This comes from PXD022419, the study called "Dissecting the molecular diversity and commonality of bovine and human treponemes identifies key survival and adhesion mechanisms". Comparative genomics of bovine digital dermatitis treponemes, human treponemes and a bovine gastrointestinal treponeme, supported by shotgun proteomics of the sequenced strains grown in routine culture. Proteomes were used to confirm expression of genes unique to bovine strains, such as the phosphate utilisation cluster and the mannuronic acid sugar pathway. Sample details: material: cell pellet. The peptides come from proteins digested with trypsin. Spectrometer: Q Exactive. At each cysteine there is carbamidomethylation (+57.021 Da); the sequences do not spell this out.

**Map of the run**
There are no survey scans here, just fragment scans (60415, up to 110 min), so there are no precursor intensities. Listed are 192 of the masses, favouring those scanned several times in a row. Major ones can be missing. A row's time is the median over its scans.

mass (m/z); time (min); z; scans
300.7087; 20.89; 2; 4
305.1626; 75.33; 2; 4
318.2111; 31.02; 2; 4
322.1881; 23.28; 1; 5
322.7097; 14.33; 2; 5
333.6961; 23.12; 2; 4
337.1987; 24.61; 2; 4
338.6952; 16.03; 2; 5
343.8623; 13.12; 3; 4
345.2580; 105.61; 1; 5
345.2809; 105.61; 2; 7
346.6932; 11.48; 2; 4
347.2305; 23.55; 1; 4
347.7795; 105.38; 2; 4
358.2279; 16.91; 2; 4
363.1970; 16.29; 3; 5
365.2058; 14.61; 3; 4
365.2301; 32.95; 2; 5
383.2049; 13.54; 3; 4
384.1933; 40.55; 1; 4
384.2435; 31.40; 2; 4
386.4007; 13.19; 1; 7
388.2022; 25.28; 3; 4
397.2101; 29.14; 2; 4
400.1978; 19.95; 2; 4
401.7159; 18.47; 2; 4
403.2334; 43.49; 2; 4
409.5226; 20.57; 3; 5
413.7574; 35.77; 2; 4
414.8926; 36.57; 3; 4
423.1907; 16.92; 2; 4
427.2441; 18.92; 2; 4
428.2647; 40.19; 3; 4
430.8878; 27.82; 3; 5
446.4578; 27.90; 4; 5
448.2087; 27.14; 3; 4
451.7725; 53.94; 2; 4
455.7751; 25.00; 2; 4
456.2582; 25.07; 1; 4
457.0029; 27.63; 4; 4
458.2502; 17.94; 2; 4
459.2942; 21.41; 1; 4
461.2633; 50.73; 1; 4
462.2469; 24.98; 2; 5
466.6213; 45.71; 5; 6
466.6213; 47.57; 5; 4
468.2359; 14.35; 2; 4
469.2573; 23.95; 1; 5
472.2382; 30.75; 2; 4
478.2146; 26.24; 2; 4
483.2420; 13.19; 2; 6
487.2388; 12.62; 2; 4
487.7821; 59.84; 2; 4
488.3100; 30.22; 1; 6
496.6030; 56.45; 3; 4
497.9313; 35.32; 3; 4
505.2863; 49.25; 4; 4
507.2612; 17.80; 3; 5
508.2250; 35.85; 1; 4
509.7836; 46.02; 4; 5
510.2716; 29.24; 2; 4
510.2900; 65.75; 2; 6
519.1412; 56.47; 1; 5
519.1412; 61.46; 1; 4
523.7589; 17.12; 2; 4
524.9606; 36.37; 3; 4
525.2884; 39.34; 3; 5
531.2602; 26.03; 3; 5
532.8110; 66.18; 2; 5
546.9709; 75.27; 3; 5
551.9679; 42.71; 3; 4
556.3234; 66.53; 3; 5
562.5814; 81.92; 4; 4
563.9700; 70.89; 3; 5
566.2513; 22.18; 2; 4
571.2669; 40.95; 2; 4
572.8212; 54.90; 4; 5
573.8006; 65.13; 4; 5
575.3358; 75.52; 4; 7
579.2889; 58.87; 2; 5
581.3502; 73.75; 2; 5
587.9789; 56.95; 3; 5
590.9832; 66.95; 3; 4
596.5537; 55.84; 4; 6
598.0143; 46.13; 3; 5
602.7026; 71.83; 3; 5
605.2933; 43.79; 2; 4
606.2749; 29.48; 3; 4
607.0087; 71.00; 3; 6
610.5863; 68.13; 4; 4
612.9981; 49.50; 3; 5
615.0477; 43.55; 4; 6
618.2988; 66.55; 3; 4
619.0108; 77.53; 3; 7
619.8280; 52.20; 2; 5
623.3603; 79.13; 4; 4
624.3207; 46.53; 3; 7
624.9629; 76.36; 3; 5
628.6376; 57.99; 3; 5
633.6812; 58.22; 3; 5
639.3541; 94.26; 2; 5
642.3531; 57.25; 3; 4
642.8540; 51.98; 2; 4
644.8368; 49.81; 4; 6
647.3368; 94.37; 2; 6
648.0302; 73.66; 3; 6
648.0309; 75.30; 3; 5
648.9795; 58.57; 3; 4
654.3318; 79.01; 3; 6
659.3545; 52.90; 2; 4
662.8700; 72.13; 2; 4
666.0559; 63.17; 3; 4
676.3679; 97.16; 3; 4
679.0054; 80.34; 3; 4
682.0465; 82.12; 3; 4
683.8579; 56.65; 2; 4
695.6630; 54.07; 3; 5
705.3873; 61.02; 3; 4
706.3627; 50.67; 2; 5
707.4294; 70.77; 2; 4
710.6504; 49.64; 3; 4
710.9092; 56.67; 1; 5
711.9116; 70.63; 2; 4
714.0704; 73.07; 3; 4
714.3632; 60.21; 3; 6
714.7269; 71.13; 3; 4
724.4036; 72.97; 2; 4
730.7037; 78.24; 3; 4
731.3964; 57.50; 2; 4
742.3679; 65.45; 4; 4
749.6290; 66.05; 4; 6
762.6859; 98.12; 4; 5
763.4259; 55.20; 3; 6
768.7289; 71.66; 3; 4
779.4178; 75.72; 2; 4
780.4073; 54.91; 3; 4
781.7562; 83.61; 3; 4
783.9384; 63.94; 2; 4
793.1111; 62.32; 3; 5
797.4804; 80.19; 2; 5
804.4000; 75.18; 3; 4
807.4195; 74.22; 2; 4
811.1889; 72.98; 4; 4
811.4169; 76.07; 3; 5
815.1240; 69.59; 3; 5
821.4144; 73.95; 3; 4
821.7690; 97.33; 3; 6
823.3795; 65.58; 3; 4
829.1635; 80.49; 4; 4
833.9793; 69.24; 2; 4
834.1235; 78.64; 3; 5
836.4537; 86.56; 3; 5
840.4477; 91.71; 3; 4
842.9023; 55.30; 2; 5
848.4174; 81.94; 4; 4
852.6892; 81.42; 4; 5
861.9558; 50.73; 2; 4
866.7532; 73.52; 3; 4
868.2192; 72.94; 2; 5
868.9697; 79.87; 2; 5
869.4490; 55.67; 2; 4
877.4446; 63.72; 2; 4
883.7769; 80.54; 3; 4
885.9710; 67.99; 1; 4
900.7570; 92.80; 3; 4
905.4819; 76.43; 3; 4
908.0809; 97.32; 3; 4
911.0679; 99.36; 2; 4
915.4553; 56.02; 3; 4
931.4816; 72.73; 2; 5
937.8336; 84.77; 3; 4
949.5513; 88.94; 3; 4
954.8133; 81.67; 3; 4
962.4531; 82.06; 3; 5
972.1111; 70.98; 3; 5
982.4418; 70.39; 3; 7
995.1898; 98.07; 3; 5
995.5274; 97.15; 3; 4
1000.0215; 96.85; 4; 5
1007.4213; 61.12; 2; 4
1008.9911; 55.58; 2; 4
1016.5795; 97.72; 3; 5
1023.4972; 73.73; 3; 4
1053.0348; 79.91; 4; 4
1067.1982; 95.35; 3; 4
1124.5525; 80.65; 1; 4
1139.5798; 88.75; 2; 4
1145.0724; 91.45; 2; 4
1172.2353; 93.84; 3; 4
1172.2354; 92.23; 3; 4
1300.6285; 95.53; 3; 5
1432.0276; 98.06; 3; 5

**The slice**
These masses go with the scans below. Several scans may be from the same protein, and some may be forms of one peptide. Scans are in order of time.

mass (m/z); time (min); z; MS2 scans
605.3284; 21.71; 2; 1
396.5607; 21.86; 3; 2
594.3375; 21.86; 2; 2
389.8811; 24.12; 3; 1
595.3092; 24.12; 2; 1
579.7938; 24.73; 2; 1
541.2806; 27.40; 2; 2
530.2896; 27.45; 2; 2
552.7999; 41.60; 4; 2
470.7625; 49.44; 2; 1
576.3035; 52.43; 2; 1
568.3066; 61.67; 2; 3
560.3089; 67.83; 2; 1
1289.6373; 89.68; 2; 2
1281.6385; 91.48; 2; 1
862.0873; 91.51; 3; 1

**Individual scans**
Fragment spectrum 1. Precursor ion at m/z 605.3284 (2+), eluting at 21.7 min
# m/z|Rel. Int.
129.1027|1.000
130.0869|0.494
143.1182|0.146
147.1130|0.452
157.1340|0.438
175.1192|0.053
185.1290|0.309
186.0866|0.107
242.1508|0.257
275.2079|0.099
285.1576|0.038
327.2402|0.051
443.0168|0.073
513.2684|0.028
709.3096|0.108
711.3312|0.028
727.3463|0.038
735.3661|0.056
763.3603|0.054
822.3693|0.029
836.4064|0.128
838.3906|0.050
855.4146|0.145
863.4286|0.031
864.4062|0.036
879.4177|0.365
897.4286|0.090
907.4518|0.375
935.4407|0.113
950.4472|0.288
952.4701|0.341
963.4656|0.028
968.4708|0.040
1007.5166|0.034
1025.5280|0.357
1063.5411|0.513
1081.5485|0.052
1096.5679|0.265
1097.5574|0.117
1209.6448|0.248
Interpreted peaks:
129.1027 → y1-H2O
1063.5411 → b10
130.0869 → y1-NH3
147.1130 → y1
157.1340 → a2
907.4518 → a9
1025.5280 → y9
185.1290 → b2
1096.5679 → y10
242.1508 → b3
1209.6448 → precursor
855.4146 → y7
935.4407 → b9
275.2079 → y2
735.3661 → a7
763.3603 → b7
838.3906 → y7-NH3
864.4062 → b8
1007.5166 → y9-H2O
513.2684 → y9++
Peptide matches:
  LAGIQEETAKK with a sodium ion in place of a proton (+21.982 Da); the site is not settled, probability 0.90
Source protein: Antigen TyF1 (FUT82_14230, A0A0B7GSH7, Treponema phagedenis)

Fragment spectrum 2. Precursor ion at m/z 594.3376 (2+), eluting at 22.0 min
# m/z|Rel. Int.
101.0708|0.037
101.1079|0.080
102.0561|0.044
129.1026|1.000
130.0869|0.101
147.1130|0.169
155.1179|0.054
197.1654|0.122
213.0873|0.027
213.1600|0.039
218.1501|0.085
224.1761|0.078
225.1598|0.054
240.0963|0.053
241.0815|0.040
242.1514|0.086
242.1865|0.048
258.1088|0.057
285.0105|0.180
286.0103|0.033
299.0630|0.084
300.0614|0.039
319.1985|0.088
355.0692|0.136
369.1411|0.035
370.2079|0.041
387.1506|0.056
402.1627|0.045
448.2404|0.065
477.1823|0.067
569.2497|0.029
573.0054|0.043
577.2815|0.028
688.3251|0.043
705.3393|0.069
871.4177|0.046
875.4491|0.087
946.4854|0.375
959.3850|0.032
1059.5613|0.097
Interpreted peaks:
129.1026 → y1-H2O
946.4854 → y9
147.1130 → y1
130.0869 → y1-NH3
1059.5613 → y10
319.1985 → y3
875.4491 → y8
242.1514 → int(LAG)
218.1501 → y2
101.1079 → a1
224.1761 → b2-H2O
705.3393 → y6
448.2404 → y4
387.1506 → int(QEE)
225.1598 → b2-NH3
242.1865 → b2
102.0561 → imm(E)
370.2079 → int(AGIQ)
101.0708 → imm(Q)
369.1411 → int(QEE-H2O)
577.2815 → y5
Peptide matches:
  KLAGIQEETAK, probability 0.99
Source protein: Antigen TyF1 (FUT82_14230, A0A0B7GSH7, Treponema phagedenis)

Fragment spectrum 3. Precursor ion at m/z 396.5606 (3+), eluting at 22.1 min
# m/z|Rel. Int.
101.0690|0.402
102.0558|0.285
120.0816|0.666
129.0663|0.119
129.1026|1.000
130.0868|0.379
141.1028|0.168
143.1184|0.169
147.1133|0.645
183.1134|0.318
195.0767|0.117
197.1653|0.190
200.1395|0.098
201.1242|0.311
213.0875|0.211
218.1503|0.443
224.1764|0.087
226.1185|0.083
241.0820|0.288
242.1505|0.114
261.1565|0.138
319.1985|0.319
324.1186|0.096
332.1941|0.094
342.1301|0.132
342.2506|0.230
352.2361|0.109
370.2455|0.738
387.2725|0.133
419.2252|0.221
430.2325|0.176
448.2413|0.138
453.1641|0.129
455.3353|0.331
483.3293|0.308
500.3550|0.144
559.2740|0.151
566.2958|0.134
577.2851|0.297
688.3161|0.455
The same neutral mass as scan 2, in a different charge state and at about the same time. Shared peaks include that scan's y1, y2, y3, y4 and y5.
Interpreted peaks:
129.1026 → y1-H2O
370.2455 → b4
147.1133 → y1
688.3161 → y6-NH3
218.1503 → y2
130.0868 → y1-NH3
455.3353 → a5
319.1985 → y3
201.1242 → y2-NH3
483.3293 → b5
577.2851 → y5
102.0558 → imm(E)
342.2506 → a4
430.2325 → y4-H2O
559.2740 → y5-H2O
448.2413 → y4
129.0663 → int(AG)
242.1505 → int(IQ)
352.2361 → b4-H2O
200.1395 → y2-H2O
224.1764 → b2-H2O
Peptide matches:
  KLAGIQEETAK, probability 0.99
Source protein: Antigen TyF1 (FUT82_14230, A0A0B7GSH7, Treponema phagedenis)

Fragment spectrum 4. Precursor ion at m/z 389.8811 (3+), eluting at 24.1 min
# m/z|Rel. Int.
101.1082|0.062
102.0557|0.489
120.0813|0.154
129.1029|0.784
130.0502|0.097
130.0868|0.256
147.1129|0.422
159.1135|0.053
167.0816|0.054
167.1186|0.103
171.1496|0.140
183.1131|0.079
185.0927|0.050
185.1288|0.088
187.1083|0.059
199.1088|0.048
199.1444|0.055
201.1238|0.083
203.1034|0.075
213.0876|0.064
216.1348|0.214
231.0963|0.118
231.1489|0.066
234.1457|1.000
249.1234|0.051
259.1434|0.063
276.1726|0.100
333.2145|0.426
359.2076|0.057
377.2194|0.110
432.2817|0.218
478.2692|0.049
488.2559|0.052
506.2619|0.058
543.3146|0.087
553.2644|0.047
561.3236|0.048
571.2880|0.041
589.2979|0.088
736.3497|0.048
Interpreted peaks:
234.1457 → y2
129.1029 → y1-H2O
102.0557 → imm(E)
333.2145 → y3
147.1129 → y1
130.0868 → y1-NH3
432.2817 → y4
216.1348 → y2-H2O
120.0813 → imm(F)
171.1496 → int(VV-CO)
231.0963 → int(TE)
377.2194 → b3
276.1726 → b2
589.2979 → b5-H2O
543.3146 → y5-H2O
203.1034 → int(TE-CO)
213.0876 → int(TE-H2O)
259.1434 → b2-NH3
101.1082 → a1
187.1083 → int(VS)
506.2619 → b4
359.2076 → b3-H2O
199.1444 → int(VV)
159.1135 → int(VS-CO)
488.2559 → b4-H2O
249.1234 → int(FT)
478.2692 → a4
561.3236 → y5
736.3497 → b6
Peptide matches:
  KFTETEVVSK, probability 0.99
Source protein: Antigen TyF1 (FUT82_14230, A0A0B7GSH7, Treponema phagedenis)

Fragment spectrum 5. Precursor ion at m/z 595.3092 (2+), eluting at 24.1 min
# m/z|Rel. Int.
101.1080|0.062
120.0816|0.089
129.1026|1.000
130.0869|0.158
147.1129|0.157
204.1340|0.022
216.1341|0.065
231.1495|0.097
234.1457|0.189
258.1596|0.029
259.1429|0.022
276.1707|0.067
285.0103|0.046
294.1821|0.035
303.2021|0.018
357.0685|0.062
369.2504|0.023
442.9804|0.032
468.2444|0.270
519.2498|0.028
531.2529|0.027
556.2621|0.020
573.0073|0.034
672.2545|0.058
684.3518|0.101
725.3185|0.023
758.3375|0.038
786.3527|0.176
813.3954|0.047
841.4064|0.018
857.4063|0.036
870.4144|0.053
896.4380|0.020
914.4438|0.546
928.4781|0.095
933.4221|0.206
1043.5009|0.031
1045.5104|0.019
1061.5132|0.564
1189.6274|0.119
Against scan 4, the neutral mass is about 21.98 Da heavier. The peaks in common include that scan's b2, y1 and y2. Moved by the same mass: that scan's b6 to 758.3375.
Interpreted peaks:
129.1026 → y1-H2O
1061.5132 → y9
914.4438 → y8
234.1457 → y2
130.0869 → y1-NH3
147.1129 → y1
684.3518 → y6
120.0816 → imm(F)
276.1707 → b2
216.1341 → y2-H2O
101.1080 → a1
813.3954 → y7
758.3375 → b6
857.4063 → b7
1043.5009 → b9
258.1596 → b2-H2O
259.1429 → b2-NH3
896.4380 → y8-H2O
Peptide matches:
  KFTETEVVSK, carrying a sodium ion in place of a proton (+21.982 Da) at an undetermined site, probability 0.90
Source protein: Antigen TyF1 (FUT82_14230, A0A0B7GSH7, Treponema phagedenis)

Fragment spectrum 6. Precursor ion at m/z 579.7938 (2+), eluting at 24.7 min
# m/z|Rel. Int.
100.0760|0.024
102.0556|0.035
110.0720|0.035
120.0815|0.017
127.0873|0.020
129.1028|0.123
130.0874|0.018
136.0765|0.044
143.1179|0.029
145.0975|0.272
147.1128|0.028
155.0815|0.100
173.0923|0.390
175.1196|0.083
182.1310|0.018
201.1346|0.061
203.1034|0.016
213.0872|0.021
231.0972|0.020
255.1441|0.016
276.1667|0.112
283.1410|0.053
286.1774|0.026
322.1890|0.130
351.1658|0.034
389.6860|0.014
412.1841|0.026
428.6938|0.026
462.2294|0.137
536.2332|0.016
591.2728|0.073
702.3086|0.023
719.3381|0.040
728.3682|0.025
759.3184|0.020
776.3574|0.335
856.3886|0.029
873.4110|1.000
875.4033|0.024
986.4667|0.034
Interpreted peaks:
873.4110 → y8
173.0923 → b2
776.3574 → y7
145.0975 → a2
462.2294 → y4
276.1667 → y2
155.0815 → b2-H2O
175.1196 → y1
591.2728 → y5
283.1410 → int(PGQ)
719.3381 → y6
102.0556 → imm(E)
351.1658 → y6-H2O++
856.3886 → y8-NH3
412.1841 → int(PGQE)
428.6938 → y8-NH3++
286.1774 → b3
702.3086 → y6-NH3
213.0872 → int(ET-H2O)
231.0972 → int(ET)
759.3184 → y7-NH3
203.1034 → int(ET-CO)
Peptide matches:
  TALPGQEGETR, probability 0.99
Source protein: GTPase Obg (obg, A0A0B7H107, Treponema phagedenis)

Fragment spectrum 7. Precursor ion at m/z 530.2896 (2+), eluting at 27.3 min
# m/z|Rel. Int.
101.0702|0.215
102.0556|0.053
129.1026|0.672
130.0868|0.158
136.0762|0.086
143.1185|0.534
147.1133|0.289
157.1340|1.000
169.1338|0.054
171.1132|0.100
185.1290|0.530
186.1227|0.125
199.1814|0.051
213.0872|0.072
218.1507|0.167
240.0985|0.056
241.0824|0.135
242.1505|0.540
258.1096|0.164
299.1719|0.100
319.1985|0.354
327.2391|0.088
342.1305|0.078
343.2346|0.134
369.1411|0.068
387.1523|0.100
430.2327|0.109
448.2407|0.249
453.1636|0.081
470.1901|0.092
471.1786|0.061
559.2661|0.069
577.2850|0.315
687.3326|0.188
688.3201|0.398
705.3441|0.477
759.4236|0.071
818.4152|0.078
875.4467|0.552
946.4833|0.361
Relative to scan 3, this peptide measures about 128.10 Da lighter. The peaks in common include scan 3's y1, y2, y3, y4 and y5. Moved by the same mass: that scan's b4 to 242.1505 (b3 here).
Interpreted peaks:
157.1340 → a2
129.1026 → y1-H2O
875.4467 → y8
242.1505 → b3
143.1185 → int(GI-CO)
185.1290 → b2
705.3441 → y6
688.3201 → y6-NH3
946.4833 → y9
319.1985 → y3
577.2850 → y5
147.1133 → y1
448.2407 → y4
101.0702 → imm(Q)
687.3326 → y6-H2O
218.1507 → y2
258.1096 → int(QE)
130.0868 → y1-NH3
430.2327 → y4-H2O
387.1523 → int(QEE)
171.1132 → int(GI)
299.1719 → int(GIQ)
369.1411 → int(QEE-H2O)
240.0985 → int(QE-H2O)
102.0556 → imm(E)
Peptide matches:
  LAGIQEETAK, probability 0.99
Source protein: Antigen TyF1 (FUT82_14230, A0A0B7GSH7, Treponema phagedenis)

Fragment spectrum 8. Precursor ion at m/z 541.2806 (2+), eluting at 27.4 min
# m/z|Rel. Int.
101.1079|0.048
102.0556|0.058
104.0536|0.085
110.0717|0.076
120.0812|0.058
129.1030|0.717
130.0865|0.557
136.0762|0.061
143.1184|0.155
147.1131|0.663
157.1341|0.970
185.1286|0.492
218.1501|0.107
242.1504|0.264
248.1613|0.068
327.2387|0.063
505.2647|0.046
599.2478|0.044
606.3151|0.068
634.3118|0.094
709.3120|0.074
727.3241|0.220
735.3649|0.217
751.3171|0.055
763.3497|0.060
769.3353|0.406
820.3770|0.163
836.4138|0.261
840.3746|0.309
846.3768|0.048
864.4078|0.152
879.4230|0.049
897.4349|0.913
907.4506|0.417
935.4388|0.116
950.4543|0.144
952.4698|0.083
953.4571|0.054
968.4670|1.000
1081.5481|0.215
Relative to scan 7, this peptide measures about 21.98 Da heavier. Recurring here: that scan's b2, b3, y1 and y2. Shifted by that mass: scan 7's y6 to 727.3241, y8 to 897.4349, y9 to 968.4670.
Interpreted peaks:
968.4670 → y9
157.1341 → a2
897.4349 → y8
129.1030 → y1-H2O
147.1131 → y1
130.0865 → y1-NH3
185.1286 → b2
907.4506 → a9
242.1504 → b3
836.4138 → a8
727.3241 → y6
1081.5481 → precursor
864.4078 → b8
950.4543 → y9-H2O
935.4388 → b9
218.1501 → y2
634.3118 → b6
709.3120 → y6-H2O
102.0556 → imm(E)
879.4230 → y8-H2O
101.1079 → imm(K)
Peptide matches:
  LAGIQEETAK and a sodium ion in place of a proton (+21.982 Da), position not fixed by the fragments, probability 0.90
Source protein: Antigen TyF1 (FUT82_14230, A0A0B7GSH7, Treponema phagedenis)

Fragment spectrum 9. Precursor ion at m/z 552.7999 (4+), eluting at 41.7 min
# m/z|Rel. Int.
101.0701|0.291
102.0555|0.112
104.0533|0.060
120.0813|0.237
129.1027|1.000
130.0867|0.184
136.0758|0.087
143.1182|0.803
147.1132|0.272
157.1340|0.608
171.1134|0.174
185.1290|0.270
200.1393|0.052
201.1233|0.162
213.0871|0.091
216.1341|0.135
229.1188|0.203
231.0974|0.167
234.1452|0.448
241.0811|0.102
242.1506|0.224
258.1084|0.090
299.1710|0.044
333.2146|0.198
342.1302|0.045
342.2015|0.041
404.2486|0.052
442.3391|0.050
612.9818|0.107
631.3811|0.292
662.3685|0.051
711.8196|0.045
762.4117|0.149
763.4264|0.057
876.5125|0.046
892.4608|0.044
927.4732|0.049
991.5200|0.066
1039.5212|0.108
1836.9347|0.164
Compared with scan 4, this peptide measures about 1040.55 Da heavier. Recurring here: that scan's y1, y2 and y3.
Interpreted peaks:
129.1027 → y1-H2O
143.1182 → int(GI-CO)
157.1340 → a2
234.1452 → y2
101.0701 → imm(Q)
147.1132 → y1
185.1290 → b2
120.0813 → imm(F)
242.1506 → b3
229.1188 → int(EV)
333.2146 → y3
130.0867 → y1-NH3
171.1134 → int(GI)
231.0974 → int(ET)
1836.9347 → y16-NH3
201.1233 → int(EV-CO)
216.1341 → y2-H2O
102.0555 → imm(E)
1039.5212 → y9
213.0871 → int(ET-H2O)
258.1084 → int(QE)
200.1393 → int(AK)
662.3685 → y6
927.4732 → y16++
299.1710 → int(GIQ)
892.4608 → y8
Peptide matches:
  LAGIQEETAKKFTETEVVSK, probability 0.90
Source protein: Antigen TyF1 (FUT82_14230, A0A0B7GSH7, Treponema phagedenis)

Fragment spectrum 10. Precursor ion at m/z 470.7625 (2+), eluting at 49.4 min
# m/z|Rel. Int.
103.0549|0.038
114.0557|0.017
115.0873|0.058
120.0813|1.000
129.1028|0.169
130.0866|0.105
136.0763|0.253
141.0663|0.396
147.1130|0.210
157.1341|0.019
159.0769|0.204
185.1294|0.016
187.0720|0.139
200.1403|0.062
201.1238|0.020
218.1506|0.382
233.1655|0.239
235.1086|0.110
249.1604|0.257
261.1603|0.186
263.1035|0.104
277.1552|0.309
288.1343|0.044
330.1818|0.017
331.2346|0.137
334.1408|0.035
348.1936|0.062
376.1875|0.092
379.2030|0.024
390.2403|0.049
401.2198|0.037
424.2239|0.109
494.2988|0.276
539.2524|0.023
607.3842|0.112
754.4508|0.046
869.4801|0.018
Interpreted peaks:
120.0813 → imm(F)
218.1506 → y2
277.1552 → int(IY)
494.2988 → y4
249.1604 → int(IY-CO)
136.0763 → imm(Y)
233.1655 → int(FI-CO)
147.1130 → y1
159.0769 → a2
261.1603 → int(FI)
129.1028 → y1-H2O
187.0720 → b2
331.2346 → y3
607.3842 → y5
235.1086 → int(DF-CO)
424.2239 → int(FIY)
130.0866 → y1-NH3
263.1035 → int(DF)
376.1875 → int(DFI)
200.1403 → y2-H2O
348.1936 → int(YLA)
390.2403 → int(IYL)
754.4508 → y6
334.1408 → b3
539.2524 → int(DFIY)
201.1238 → y2-NH3
157.1341 → int(LA-CO)
869.4801 → y7
185.1294 → int(LA)
Peptide matches:
  ADFIYLAK, probability 0.99
Source protein: Antigen TyF1 (FUT82_14230, A0A0B7GSH7, Treponema phagedenis)

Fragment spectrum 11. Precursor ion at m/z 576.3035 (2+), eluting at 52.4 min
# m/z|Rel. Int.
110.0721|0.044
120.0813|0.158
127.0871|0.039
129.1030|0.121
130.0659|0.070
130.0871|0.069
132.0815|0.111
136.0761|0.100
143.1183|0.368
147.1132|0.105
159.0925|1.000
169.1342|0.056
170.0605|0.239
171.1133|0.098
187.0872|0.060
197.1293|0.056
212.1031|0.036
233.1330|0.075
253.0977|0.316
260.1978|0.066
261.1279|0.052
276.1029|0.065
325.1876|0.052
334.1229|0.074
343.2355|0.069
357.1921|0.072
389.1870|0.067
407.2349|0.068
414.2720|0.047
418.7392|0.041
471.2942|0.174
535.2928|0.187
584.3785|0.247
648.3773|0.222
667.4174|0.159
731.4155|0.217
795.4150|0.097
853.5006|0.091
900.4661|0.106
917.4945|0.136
Interpreted peaks:
159.0925 → imm(W)
143.1183 → a2
584.3785 → y6-CH4SO
648.3773 → y6
731.4155 → y7-CH4SO
535.2928 → y5
471.2942 → y5-CH4SO
917.4945 → y8-CH4SO
129.1030 → y1-H2O
147.1132 → y1
171.1133 → b2
795.4150 → y7
233.1330 → int(M[Oxidation]L-CO)
334.1229 → int(WM[Oxidation])
357.1921 → b3
343.2355 → y3-CH4SO
130.0871 → y1-NH3
407.2349 → y3
389.1870 → int(M[Oxidation]LGA)
260.1978 → y2
276.1029 → int(GAM[Oxidation])
261.1279 → int(M[Oxidation]L)
414.2720 → y4-CH4SO
Peptide matches:
  AVWM[Oxidation]LGAM[Oxidation]LK, probability 0.99
Source protein: Antigen TyF1 (FUT82_14230, A0A0B7GSH7, Treponema phagedenis)

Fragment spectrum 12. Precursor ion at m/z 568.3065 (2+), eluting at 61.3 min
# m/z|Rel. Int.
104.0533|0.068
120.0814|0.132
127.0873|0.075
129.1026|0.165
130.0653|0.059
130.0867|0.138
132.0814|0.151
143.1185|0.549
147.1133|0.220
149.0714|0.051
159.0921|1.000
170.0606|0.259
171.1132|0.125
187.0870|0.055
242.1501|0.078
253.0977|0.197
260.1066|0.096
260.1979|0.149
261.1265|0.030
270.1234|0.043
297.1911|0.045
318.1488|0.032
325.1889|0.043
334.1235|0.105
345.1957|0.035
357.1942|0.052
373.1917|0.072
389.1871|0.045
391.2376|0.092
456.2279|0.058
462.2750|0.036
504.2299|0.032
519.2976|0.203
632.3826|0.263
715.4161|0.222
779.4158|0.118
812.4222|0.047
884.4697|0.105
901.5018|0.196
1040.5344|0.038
Relative to scan 11, the neutral mass is about 15.99 Da lighter. Recurring here: scan 11's b2, b3, y1 and y2. Moved by the same mass: scan 11's y3 to 391.2376, y5 to 519.2976, y6 to 632.3826, y7 to 779.4158.
Interpreted peaks:
159.0921 → imm(W)
143.1185 → a2
632.3826 → y6
715.4161 → y7-CH4SO
147.1133 → y1
519.2976 → y5
901.5018 → y8-CH4SO
129.1026 → y1-H2O
260.1979 → y2
130.0867 → y1-NH3
171.1132 → b2
779.4158 → y7
334.1235 → int(WM[Oxidation])
260.1066 → int(GAM)
391.2376 → y3
242.1501 → int(LGA)
373.1917 → int(LGAM)
104.0533 → imm(M)
357.1942 → b3
389.1871 → int(M[Oxidation]LGA)
462.2750 → y4
318.1488 → int(M[Oxidation]LG)
504.2299 → b4
261.1265 → int(M[Oxidation]L)
Peptide matches:
  AVWM[Oxidation]LGAMLK, probability 0.99
Source protein: Antigen TyF1 (FUT82_14230, A0A0B7GSH7, Treponema phagedenis)

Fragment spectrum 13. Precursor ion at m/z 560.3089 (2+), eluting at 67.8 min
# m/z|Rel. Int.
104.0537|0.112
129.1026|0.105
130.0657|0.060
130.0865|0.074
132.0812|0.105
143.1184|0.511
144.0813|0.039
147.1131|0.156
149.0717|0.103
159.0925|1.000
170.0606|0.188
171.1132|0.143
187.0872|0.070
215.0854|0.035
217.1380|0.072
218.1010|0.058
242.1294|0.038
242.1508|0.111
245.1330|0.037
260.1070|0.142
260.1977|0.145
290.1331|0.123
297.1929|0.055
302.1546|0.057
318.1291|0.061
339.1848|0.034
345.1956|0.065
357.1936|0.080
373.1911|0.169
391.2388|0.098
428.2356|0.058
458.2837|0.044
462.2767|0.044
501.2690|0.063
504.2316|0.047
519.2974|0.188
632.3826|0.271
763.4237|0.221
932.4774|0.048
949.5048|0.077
Relative to scan 12, this peptide measures about 16.00 Da lighter. Shared peaks include that scan's b2, b3, y1, y2, y3, y4, y5 and y6. Moved by the same mass: that scan's y7 to 763.4237.
Interpreted peaks:
159.0925 → imm(W)
143.1184 → a2
632.3826 → y6
763.4237 → y7
519.2974 → y5
373.1911 → int(MLGA)
147.1131 → y1
260.1977 → y2
171.1132 → b2
260.1070 → int(GAM)
290.1331 → int(WM-CO)
104.0537 → imm(M)
242.1508 → int(LGA)
129.1026 → y1-H2O
391.2388 → y3
357.1936 → b3
949.5048 → y8
130.0865 → y1-NH3
217.1380 → int(ML-CO)
318.1291 → int(WM)
302.1546 → int(MLG)
932.4774 → y8-NH3
462.2767 → y4
245.1330 → int(ML)
339.1848 → b3-H2O
Peptide matches:
  AVWMLGAMLK, probability 0.99
Source protein: Antigen TyF1 (FUT82_14230, A0A0B7GSH7, Treponema phagedenis)

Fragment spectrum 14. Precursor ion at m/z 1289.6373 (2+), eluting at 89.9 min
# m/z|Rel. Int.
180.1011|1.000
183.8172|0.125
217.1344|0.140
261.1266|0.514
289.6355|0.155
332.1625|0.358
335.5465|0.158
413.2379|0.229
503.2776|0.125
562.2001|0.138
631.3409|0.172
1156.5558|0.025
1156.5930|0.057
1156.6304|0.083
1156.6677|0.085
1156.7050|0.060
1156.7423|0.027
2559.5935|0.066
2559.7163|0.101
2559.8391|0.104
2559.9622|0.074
Interpreted peaks:
261.1266 → b2
332.1625 → b3
413.2379 → int(DAIL)
631.3409 → y5
503.2776 → y4
1156.6677 → y10
Peptide matches:
  IM[Oxidation]AADSNDSTTDAILADIIQNLEK, probability 0.60
  something unlisted, probability 0.40
Source protein: Antigen TyF1 (FUT82_14230, A0A0B7GSH7, Treponema phagedenis), if the peptide is right

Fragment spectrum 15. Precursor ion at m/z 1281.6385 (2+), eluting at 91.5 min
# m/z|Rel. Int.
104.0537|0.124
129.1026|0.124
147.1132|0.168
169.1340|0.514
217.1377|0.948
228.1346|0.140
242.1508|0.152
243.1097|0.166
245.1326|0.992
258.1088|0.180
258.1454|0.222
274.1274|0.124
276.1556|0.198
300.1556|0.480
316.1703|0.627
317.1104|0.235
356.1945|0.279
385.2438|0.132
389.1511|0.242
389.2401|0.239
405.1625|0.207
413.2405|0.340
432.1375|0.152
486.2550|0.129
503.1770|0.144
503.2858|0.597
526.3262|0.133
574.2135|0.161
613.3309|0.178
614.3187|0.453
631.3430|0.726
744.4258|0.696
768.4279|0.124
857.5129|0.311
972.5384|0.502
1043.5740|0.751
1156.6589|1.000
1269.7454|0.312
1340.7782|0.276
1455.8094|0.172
Interpreted peaks:
1156.6589 → y10
245.1326 → b2
217.1377 → a2
1043.5740 → y9
631.3430 → y5
744.4258 → y6
316.1703 → b3
503.2858 → y4
972.5384 → y8
300.1556 → int(DAI)
614.3187 → y5-NH3
413.2405 → int(DAIL)
1269.7454 → y11
857.5129 → y7
356.1945 → int(IQN)
1340.7782 → y12
389.1511 → int(MAAD)
389.2401 → y3
317.1104 → int(DSN)
258.1454 → y2-H2O
405.1625 → int(DSTT)
276.1556 → y2
258.1088 → int(AAD)
613.3309 → y5-H2O
1455.8094 → y13
147.1132 → y1
243.1097 → int(QN)
242.1508 → int(IQ)
432.1375 → int(DSND)
228.1346 → int(NL)
486.2550 → y4-NH3
104.0537 → imm(M)
129.1026 → y1-H2O
Peptide matches:
  IMAADSNDSTTDAILADIIQNLEK, probability 0.99
Source protein: Antigen TyF1 (FUT82_14230, A0A0B7GSH7, Treponema phagedenis)

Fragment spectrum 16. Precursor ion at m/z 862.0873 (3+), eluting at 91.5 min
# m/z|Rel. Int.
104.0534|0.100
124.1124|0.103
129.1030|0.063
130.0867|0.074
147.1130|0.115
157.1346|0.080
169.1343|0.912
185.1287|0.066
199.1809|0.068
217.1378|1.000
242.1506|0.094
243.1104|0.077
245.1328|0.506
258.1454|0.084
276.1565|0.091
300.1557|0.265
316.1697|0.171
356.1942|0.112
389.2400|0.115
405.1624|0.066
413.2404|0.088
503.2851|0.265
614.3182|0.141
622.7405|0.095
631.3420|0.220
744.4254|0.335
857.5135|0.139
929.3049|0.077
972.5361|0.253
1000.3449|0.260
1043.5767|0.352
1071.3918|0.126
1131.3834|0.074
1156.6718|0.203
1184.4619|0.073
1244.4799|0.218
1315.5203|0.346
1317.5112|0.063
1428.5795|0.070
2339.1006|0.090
Against scan 15, the neutral mass is about 21.98 Da heavier. The peaks in common include scan 15's y3, y4, y5, y6, y7, y8, y9 and y10.
Interpreted peaks:
217.1378 → a2
245.1328 → b2
1043.5767 → y9
1315.5203 → b13
744.4254 → y6
503.2851 → y4
300.1557 → int(DAI)
972.5361 → y8
631.3420 → y5
1244.4799 → b12
1156.6718 → y10
316.1697 → b3
614.3182 → y5-NH3
857.5135 → y7
147.1130 → y1
389.2400 → y3
356.1942 → int(IQN)
104.0534 → imm(M)
242.1506 → int(IQ)
276.1565 → y2
413.2404 → int(DAIL)
258.1454 → y2-H2O
157.1346 → int(AI-CO)
243.1104 → int(QN)
130.0867 → y1-NH3
1428.5795 → b14
405.1624 → int(STTD)
185.1287 → int(AI)
129.1030 → y1-H2O
Peptide matches:
  IMAADSNDSTTDAILADIIQNLEK with a sodium ion in place of a proton (+21.982 Da) (unlocalised), probability 0.90
Source protein: Antigen TyF1 (FUT82_14230, A0A0B7GSH7, Treponema phagedenis)

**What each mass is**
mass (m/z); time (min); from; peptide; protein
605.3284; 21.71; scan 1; LAGIQEETAKK with a sodium ion in place of a proton (+21.982 Da) (unlocalised); Antigen TyF1 (A0A0B7GSH7)
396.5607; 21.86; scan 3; KLAGIQEETAK; Antigen TyF1 (A0A0B7GSH7)
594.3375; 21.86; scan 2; KLAGIQEETAK; Antigen TyF1 (A0A0B7GSH7)
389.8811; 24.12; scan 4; KFTETEVVSK; Antigen TyF1 (A0A0B7GSH7)
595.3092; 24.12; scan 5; KFTETEVVSK and a sodium ion in place of a proton (+21.982 Da), position not fixed by the fragments; Antigen TyF1 (A0A0B7GSH7)
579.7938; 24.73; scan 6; TALPGQEGETR; obg
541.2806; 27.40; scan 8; LAGIQEETAK with a sodium ion in place of a proton (+21.982 Da) (unlocalised); Antigen TyF1 (A0A0B7GSH7)
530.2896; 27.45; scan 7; LAGIQEETAK; Antigen TyF1 (A0A0B7GSH7)
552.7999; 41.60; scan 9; LAGIQEETAKKFTETEVVSK; Antigen TyF1 (A0A0B7GSH7)
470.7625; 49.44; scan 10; ADFIYLAK; Antigen TyF1 (A0A0B7GSH7)
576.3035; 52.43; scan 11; AVWM[Oxidation]LGAM[Oxidation]LK; Antigen TyF1 (A0A0B7GSH7)
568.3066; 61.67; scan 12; AVWM[Oxidation]LGAMLK; Antigen TyF1 (A0A0B7GSH7)
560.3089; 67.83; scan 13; AVWMLGAMLK; Antigen TyF1 (A0A0B7GSH7)
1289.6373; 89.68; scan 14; IM[Oxidation]AADSNDSTTDAILADIIQNLEK (uncertain); Antigen TyF1 (A0A0B7GSH7), if the peptide is right
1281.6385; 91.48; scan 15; IMAADSNDSTTDAILADIIQNLEK; Antigen TyF1 (A0A0B7GSH7)
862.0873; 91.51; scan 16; IMAADSNDSTTDAILADIIQNLEK + a sodium ion in place of a proton (+21.982 Da) (site open); Antigen TyF1 (A0A0B7GSH7)

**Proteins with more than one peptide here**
- Scans 1, 2, 3, 4, 5, 7, 8, 9, 10, 11, 12, 13, 15 and 16: 8 peptides of Antigen TyF1 (FUT82_14230, A0A0B7GSH7, Treponema phagedenis). These scans cover residues 75-95, 98-105 and 112-145 of its 145 residues. Scan 14 may belong here too.